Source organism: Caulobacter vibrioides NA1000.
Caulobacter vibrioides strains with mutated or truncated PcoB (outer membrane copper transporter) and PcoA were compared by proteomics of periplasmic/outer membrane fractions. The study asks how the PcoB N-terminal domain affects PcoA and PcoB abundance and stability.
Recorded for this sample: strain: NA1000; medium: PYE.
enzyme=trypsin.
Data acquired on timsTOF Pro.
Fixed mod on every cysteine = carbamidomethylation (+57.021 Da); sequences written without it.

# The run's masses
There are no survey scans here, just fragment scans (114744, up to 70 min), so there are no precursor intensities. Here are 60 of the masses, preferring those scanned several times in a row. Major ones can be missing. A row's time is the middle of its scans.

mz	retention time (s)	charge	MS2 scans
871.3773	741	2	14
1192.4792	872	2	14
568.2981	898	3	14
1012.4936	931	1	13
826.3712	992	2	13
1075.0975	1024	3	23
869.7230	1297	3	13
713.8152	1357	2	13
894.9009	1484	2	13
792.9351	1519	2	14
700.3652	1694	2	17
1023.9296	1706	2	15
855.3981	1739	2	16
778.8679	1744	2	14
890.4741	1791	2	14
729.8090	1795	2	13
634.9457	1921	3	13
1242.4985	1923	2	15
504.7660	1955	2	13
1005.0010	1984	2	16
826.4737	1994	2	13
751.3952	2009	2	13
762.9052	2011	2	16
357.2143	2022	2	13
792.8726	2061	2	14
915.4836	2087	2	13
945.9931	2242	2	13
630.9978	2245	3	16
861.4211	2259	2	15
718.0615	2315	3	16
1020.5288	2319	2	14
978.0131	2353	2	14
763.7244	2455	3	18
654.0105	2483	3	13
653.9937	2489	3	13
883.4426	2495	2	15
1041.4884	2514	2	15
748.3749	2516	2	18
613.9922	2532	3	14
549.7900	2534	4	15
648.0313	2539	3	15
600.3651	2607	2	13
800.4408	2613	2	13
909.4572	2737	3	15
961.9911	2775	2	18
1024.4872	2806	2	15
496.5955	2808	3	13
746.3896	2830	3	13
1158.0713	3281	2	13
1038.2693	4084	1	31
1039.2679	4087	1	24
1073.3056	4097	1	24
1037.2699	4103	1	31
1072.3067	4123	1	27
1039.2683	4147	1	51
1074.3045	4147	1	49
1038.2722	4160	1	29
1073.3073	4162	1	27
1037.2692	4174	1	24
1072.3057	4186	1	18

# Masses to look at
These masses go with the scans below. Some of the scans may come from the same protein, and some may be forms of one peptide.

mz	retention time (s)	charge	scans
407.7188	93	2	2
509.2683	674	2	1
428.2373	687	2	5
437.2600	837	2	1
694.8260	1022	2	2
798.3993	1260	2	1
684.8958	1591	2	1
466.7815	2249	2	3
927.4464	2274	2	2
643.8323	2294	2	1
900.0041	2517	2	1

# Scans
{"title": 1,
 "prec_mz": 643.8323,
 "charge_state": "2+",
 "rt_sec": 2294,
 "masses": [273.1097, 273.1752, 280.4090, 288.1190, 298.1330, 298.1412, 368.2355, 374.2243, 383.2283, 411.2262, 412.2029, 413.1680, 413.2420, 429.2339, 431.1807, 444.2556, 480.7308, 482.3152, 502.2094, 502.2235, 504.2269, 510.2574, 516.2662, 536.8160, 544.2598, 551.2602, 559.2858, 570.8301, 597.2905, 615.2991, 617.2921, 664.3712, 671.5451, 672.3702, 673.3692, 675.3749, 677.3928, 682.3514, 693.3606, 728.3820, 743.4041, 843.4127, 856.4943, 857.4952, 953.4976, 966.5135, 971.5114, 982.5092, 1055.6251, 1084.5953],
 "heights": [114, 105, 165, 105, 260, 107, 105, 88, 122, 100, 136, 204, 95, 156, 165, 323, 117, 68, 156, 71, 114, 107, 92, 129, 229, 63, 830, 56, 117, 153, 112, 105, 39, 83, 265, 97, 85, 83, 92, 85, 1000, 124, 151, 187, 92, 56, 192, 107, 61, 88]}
Fragment matches: 444.2556 [y4], 559.2858 [y5 +D], 672.3702 [y6 +L], 743.4041 [y7 +A], 856.4943 [y8 +L], 971.5114 [y9 +D], 1084.5953 [y10 +L], 431.1807 [b4], 544.2598 [b5 +L], 615.2991 [b6 +A], 728.3820 [b7 +L], 843.4127 [b8 +D], 953.4976 [y9-H2O], 298.1412 [b3-H2O], 413.1680 [b4-H2O], 597.2905 [b6-H2O], 516.2662 [a5], 288.1190 [internal DAT], 413.2420 [internal LDLA], 429.2339 [internal SLDL]
Best match: DSLDLALDATPR
ID confidence: almost certain, 99%

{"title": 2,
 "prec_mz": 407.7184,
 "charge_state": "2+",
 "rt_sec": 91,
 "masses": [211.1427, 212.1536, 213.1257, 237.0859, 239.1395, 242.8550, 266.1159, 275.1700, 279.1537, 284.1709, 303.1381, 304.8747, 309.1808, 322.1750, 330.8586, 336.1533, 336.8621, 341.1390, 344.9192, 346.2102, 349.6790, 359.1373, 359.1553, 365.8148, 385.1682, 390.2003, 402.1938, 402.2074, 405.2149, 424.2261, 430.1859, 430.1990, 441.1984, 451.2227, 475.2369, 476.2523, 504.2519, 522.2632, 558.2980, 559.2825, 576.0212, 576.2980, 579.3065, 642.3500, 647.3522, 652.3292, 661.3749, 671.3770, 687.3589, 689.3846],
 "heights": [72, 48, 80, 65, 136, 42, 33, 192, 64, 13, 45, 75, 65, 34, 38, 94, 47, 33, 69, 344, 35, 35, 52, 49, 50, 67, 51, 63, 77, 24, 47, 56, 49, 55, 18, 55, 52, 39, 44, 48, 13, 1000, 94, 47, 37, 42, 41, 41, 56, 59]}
Fragment matches: none made
Best match: unknown

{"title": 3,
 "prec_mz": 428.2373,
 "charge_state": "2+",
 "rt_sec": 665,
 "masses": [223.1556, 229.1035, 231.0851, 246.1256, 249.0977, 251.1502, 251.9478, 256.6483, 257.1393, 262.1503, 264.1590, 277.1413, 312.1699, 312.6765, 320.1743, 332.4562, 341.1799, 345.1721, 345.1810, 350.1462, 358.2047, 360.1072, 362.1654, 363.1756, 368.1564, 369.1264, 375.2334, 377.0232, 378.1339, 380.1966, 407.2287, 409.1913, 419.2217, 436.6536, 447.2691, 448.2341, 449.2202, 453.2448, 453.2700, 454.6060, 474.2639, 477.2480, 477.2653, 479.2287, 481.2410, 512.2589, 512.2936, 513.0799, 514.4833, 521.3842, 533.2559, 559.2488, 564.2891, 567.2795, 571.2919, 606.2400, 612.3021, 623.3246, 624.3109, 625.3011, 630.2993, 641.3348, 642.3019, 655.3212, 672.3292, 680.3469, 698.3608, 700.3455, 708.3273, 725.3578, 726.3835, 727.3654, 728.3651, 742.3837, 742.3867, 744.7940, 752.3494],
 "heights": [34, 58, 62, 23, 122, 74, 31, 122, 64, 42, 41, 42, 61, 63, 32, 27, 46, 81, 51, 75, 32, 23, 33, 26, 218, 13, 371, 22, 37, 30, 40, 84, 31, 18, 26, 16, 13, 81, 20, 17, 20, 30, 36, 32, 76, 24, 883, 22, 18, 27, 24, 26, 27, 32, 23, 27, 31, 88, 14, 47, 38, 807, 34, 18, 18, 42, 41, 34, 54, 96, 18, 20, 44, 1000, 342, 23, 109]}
Fragment matches: 262.1503 [y2 +SR], 375.2334 [y3 +L], 512.2936 [y4 +H], 256.6483 [y4++], 641.3348 [y5 +E], 742.3837 [y6 +T], 481.2410 [b4], 341.1799 [b6++ +LS], 358.2047 [y3-NH3], 623.3246 [y5-H2O], 624.3109 [y5-NH3], 312.1699 [y5-H2O++], 725.3578 [y6-NH3], 453.2448 [a4], 223.1556 [internal HL-CO], 251.1502 [internal HL], 350.1462 [internal TEH-H2O], 368.1564 [internal TEH]
Best match: ITEHLSR
ID confidence: almost certain, 99%

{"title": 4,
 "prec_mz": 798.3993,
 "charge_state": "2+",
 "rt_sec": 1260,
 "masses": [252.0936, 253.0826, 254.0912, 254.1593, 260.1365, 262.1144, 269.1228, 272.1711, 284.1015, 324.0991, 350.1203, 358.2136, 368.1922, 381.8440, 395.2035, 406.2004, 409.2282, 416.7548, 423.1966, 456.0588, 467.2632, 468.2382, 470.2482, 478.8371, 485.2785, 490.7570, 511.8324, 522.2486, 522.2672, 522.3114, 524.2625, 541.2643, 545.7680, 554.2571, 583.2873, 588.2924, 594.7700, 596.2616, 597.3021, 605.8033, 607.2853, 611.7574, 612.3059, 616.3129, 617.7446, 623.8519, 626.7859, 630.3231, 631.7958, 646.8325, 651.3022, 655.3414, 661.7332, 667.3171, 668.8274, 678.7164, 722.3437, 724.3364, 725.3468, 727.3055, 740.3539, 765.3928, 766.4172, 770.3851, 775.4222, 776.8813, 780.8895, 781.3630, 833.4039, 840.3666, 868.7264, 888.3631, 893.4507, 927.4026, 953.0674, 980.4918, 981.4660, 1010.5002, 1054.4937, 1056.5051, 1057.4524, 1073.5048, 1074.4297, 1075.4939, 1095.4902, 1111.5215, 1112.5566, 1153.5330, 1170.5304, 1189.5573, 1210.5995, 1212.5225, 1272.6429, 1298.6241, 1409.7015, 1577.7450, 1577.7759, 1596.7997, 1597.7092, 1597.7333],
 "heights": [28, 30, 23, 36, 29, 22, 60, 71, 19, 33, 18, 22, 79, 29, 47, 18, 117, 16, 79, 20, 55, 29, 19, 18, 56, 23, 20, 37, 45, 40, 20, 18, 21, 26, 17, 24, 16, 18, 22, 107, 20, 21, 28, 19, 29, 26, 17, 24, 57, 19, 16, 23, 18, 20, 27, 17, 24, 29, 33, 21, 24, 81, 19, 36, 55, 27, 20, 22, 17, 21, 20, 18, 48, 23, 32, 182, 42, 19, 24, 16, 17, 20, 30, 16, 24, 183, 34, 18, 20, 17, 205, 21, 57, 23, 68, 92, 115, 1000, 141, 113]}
Fragment matches: 272.1711 [y2 +PR], 409.2282 [y3 +H], 522.3114 [y4 +I], 765.3928 [y6 +NE], 893.4507 [y7 +Q], 980.4918 [y8 +S], 490.7570 [y8++], 1111.5215 [y9 +M], 1210.5995 [y10 +V], 605.8033 [y10++], 655.3414 [y11++ +V], 485.2785 [b5], 616.3129 [b6 +M], 254.1593 [y2-H2O], 597.3021 [y10-NH3++], 646.8325 [y11-NH3++], 269.1228 [b3-H2O], 368.1922 [b4-H2O], 467.2632 [b5-H2O], 468.2382 [b5-NH3], 1057.4524 [b10-NH3], 1170.5304 [b11-NH3]
Best match: GQTVVMSQNEIHPR
ID confidence: almost certain, 99%
Another precursor seems to contribute: DHAVVEAFNAHAADK, 2+, precursor 797.88. Ions: 423.1966 [b4], 522.2672 [b5], 612.3059 [y6], 722.3437 [b7], 1054.4937 [b10], 1073.5048 [y10]

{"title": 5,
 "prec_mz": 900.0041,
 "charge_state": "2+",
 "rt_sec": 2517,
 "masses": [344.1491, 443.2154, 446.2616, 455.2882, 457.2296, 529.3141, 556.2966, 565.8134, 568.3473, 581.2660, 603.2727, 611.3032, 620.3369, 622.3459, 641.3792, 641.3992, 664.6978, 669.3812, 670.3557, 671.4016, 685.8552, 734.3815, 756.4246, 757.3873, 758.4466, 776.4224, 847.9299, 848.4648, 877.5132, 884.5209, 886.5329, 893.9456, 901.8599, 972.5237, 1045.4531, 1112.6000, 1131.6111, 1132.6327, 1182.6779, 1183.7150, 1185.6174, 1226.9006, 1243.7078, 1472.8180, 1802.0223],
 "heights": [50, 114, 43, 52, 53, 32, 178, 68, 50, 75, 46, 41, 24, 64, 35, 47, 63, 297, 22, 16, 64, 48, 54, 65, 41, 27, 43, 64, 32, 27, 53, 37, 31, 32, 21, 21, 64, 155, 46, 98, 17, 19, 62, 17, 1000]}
Fragment matches: 776.4224 [y7], 565.8134 [y11++], 1243.7078 [y12 +I], 622.3459 [y12++], 443.2154 [b4], 556.2966 [b5 +L], 669.3812 [b6 +I], 1112.6000 [y11-H2O], 457.2296 [internal DDLI]
Best match: LVDDLIPGTVTATTVQR
ID confidence: highly likely, 90%

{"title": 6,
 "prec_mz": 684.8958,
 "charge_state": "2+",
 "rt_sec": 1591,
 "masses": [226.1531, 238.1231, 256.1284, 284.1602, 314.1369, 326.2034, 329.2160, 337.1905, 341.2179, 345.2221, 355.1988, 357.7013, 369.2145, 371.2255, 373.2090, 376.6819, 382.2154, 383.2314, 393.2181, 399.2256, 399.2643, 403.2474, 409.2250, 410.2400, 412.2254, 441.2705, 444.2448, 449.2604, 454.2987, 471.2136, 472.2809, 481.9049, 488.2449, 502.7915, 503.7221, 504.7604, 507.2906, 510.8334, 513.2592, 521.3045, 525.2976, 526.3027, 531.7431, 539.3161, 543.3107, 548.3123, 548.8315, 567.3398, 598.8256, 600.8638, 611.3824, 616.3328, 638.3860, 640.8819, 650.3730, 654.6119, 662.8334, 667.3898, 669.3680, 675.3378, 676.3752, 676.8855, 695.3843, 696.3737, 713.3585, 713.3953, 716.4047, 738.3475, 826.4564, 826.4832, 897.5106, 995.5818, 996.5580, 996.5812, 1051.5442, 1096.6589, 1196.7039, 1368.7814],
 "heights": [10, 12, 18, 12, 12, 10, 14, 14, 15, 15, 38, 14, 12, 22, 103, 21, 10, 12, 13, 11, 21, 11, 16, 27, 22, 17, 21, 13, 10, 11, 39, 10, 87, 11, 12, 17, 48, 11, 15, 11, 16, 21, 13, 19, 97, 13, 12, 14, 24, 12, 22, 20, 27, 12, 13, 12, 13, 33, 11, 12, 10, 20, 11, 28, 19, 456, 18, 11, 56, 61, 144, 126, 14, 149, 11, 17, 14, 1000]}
Fragment matches: 488.2449 [y4], 616.3328 [y5 +K], 713.3953 [y6 +P], 826.4832 [y7 +L], 897.5106 [y8 +A], 449.2604 [y8++], 996.5812 [y9 +V], 1196.7039 [y11 +TV], 373.2090 [b4], 472.2809 [b5 +V], 543.3107 [b6 +A], 441.2705 [b9++ +LPK], 471.2136 [y4-NH3], 695.3843 [y6-H2O], 696.3737 [y6-NH3], 539.3161 [y10-H2O++], 256.1284 [b3-H2O], 355.1988 [b4-H2O], 525.2976 [b6-H2O], 638.3860 [b7-H2O], 676.3752 [precursor-NH3++], 1368.7814 [precursor], 226.1531 [internal PK], 371.2255 [internal TVVA]
Best match: ATTVVALPKPTDR
ID confidence: almost certain, 99%

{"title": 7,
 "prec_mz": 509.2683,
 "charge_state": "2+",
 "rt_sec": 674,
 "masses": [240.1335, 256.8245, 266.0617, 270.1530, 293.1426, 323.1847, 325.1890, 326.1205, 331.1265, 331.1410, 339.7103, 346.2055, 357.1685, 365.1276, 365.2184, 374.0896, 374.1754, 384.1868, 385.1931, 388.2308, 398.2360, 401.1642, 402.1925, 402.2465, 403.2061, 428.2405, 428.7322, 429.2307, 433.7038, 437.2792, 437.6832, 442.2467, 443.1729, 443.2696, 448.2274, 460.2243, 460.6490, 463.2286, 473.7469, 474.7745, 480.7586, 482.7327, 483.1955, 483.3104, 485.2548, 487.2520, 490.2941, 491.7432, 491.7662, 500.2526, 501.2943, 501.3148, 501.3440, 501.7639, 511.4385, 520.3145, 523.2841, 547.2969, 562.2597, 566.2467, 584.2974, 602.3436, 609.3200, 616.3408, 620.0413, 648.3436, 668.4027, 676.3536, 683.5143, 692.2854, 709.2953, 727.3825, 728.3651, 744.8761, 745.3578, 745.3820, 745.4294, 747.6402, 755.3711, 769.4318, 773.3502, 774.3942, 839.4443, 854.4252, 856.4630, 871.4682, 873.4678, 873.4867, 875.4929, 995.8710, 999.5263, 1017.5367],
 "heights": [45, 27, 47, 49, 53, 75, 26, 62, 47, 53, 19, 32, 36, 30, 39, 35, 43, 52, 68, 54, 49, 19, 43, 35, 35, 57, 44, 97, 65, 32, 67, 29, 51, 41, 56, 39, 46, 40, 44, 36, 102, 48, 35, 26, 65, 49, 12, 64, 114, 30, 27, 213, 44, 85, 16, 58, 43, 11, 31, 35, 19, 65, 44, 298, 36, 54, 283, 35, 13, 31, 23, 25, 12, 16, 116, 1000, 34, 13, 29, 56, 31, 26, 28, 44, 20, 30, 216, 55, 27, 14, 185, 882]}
Fragment matches: 388.2308 [y3 +NVR], 501.3148 [y4 +L], 616.3408 [y5 +D], 745.3820 [y6 +E], 873.4867 [y7 +K], 480.7586 [y8++ +S], 402.1925 [b4], 728.3651 [y6-NH3], 428.2405 [y7-H2O++], 428.7322 [y7-NH3++], 384.1868 [b4-H2O], 1017.5367 [precursor]
Best match: GSKEDLNVR
ID confidence: almost certain, 99%

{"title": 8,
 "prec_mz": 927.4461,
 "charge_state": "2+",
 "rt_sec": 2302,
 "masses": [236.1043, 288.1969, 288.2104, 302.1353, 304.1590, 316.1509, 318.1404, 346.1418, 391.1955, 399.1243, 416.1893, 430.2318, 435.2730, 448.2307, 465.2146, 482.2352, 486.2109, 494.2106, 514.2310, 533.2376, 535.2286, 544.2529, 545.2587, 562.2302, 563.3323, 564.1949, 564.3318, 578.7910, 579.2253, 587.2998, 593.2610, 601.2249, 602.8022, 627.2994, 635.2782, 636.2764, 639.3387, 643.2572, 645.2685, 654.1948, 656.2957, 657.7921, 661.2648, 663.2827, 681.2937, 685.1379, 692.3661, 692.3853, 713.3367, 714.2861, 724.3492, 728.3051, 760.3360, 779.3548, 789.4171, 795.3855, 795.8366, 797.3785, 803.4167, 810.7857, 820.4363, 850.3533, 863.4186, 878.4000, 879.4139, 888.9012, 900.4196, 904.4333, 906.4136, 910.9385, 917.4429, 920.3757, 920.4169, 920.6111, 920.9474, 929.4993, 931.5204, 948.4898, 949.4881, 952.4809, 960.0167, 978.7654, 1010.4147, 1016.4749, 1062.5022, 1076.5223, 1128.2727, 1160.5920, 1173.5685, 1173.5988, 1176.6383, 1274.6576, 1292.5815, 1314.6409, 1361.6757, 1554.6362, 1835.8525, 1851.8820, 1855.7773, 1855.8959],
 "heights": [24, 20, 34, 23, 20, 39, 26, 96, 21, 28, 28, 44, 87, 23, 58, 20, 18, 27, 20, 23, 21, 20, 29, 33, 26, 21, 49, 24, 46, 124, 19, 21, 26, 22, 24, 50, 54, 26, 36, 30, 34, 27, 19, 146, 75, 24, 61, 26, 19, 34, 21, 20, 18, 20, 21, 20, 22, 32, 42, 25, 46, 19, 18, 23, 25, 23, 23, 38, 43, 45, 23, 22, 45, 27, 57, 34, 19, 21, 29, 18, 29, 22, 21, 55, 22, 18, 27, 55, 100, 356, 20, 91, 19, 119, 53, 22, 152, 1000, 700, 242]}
Fragment matches: 435.2730 [y3 +FLR], 563.3323 [y4 +Q], 692.3661 [y5 +E], 820.4363 [y6 +Q], 948.4898 [y7 +Q], 1173.5988 [y9 +PQ], 587.2998 [y9++], 1274.6576 [y10 +T], 1361.6757 [y11 +S], 346.1418 [b3 +VMD], 681.2937 [b6 +FST], 906.4136 [b8 +PQ], 803.4167 [y6-NH3], 578.7910 [y9-NH3++], 562.2302 [b5-H2O], 663.2827 [b6-H2O], 760.3360 [b7-H2O], 482.2352 [internal PQQQ], 533.2376 [internal QEQF]
Best match: VMDFSTPQQQEQFLR
ID confidence: almost certain, 99%

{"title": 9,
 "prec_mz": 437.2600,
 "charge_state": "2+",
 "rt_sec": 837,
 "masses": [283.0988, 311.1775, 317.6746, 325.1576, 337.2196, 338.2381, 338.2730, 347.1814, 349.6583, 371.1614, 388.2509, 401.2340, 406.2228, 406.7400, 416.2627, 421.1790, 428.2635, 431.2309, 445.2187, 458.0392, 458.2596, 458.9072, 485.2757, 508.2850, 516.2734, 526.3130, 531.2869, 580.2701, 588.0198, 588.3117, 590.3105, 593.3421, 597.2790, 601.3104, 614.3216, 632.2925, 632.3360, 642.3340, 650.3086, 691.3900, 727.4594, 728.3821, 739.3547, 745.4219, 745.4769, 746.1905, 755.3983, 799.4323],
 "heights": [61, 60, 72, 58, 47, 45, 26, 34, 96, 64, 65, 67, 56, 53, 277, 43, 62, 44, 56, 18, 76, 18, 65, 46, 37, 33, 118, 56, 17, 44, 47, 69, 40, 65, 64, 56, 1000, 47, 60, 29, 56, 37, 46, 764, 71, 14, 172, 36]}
Fragment matches: 416.2627 [y3 +QIR], 531.2869 [y4 +D], 632.3360 [y5 +T], 745.4219 [y6 +L], 458.2596 [b4], 614.3216 [y5-H2O], 728.3821 [y6-NH3], 428.2635 [precursor-H2O++]
Best match: KLTDQIR
ID confidence: almost certain, 98%

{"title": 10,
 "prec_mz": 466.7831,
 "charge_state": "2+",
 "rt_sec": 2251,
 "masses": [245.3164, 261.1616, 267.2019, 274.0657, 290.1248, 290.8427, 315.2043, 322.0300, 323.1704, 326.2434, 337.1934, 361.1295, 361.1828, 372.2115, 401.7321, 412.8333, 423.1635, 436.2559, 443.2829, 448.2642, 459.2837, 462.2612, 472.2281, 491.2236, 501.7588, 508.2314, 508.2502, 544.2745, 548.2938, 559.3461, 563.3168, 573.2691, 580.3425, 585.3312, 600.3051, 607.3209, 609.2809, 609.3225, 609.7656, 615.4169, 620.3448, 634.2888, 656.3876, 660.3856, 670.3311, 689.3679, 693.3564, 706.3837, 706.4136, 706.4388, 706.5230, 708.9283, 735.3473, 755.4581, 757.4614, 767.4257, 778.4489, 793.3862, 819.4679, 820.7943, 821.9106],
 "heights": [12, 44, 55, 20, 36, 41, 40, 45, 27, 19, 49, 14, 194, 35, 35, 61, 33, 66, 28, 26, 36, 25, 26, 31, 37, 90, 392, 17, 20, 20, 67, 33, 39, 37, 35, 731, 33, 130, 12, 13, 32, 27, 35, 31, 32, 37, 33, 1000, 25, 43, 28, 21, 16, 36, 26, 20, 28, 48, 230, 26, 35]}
Fragment matches: 361.1828 [y3 +EGR], 508.2502 [y4 +F], 607.3209 [y5 +V], 706.3837 [y6 +V], 819.4679 [y7 +L], 326.2434 [b3 +ILV], 491.2236 [y4-NH3], 689.3679 [y6-NH3], 401.7321 [y7-NH3++]
Best match: ILVVFEGR
ID confidence: almost certain, 99%

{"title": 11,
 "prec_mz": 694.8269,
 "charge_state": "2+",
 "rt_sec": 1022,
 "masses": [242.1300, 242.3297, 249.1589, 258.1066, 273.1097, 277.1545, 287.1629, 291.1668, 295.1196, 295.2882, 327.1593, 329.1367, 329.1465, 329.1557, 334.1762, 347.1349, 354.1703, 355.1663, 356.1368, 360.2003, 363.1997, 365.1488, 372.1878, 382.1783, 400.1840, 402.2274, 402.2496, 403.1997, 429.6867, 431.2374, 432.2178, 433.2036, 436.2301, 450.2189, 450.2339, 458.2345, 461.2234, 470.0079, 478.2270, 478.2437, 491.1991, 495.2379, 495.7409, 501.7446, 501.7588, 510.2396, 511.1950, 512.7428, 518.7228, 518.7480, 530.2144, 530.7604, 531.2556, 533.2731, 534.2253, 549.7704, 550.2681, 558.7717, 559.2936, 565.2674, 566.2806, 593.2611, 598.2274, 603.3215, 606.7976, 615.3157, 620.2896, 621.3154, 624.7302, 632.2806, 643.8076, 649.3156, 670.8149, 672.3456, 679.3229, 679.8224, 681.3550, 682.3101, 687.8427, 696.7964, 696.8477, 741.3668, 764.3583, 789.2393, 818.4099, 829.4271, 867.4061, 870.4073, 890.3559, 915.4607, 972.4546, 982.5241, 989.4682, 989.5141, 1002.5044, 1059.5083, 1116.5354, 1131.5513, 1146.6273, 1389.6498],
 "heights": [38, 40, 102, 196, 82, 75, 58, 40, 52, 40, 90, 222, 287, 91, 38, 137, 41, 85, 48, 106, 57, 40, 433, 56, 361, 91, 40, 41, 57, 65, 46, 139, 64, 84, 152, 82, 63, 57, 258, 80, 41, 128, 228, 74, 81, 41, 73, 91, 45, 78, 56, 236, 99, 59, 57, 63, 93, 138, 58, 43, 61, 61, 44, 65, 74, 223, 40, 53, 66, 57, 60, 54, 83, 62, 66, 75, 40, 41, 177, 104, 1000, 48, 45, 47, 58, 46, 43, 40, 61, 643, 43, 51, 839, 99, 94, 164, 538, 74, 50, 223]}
Fragment matches: 402.2274 [y4], 533.2731 [y5 +M], 354.1703 [y7++ +SS], 989.4682 [y10 +PNA], 495.2379 [y10++], 530.7604 [y11++ +A], 1131.5513 [y12 +A], 566.2806 [y12++], 258.1066 [b3 +ADA], 329.1465 [b4 +A], 400.1840 [b5 +A], 682.3101 [b8 +PNA], 972.4546 [y10-NH3], 382.1783 [b5-H2O], 593.2611 [b7-H2O], 372.1878 [a5]
Best match: ADAAAPNASSMPSAK
ID confidence: highly likely, 90%

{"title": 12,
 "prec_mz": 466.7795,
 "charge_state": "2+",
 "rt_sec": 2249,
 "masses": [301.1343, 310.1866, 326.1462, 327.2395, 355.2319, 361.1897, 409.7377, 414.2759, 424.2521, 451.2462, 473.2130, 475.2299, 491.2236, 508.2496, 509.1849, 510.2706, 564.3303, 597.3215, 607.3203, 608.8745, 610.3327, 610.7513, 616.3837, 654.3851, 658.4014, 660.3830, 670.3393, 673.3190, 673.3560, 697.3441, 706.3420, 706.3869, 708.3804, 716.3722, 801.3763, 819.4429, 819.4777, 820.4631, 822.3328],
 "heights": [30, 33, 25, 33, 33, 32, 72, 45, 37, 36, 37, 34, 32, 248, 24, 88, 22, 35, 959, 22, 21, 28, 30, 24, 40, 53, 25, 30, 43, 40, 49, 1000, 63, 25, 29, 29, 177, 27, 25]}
The same precursor as scan 10 and at about the same time. The peaks in common include that scan's y3, y4, y5, y6 and y7.
Fragment matches: 361.1897 [y3 +EGR], 508.2496 [y4 +F], 607.3203 [y5 +V], 706.3869 [y6 +V], 819.4777 [y7 +L], 491.2236 [y4-NH3]
Best match: ILVVFEGR
ID confidence: almost certain, 99%

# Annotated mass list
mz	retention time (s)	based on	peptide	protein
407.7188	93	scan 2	no label	-
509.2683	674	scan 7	GSKEDLNVR	czcD
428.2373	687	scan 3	ITEHLSR	ppk2
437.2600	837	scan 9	KLTDQIR	flhA
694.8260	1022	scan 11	ADAAAPNASSMPSAK	flhA
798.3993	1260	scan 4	GQTVVMSQNEIHPR	flhA
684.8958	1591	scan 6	ATTVVALPKPTDR	ppk2
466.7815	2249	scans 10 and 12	ILVVFEGR	ppk2
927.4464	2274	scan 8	VMDFSTPQQQEQFLR	ppk2
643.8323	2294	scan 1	DSLDLALDATPR	czcD
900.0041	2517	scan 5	LVDDLIPGTVTATTVQR	flhA

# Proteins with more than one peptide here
- Scans 1 and 7: 2 peptides of Cobalt-zinc-cadmium resistance protein czcD (czcD, A0A0H3C394). These scans cover residues 181-189 and 242-253 of its 341 residues.
- Scans 3, 6, 8, 10 and 12: 4 peptides of ADP/GDP-polyphosphate phosphotransferase (ppk2, A0A0H3CBT8). These scans cover residues 32-39, 51-57, 59-71 and 107-121 of its 253 residues.
- Scans 4, 5, 9 and 11: 4 peptides of Flagellar biosynthesis protein FlhA (flhA, Q03845). These scans cover residues 2-16, 388-394, 529-545 and 678-691 of its 700 residues.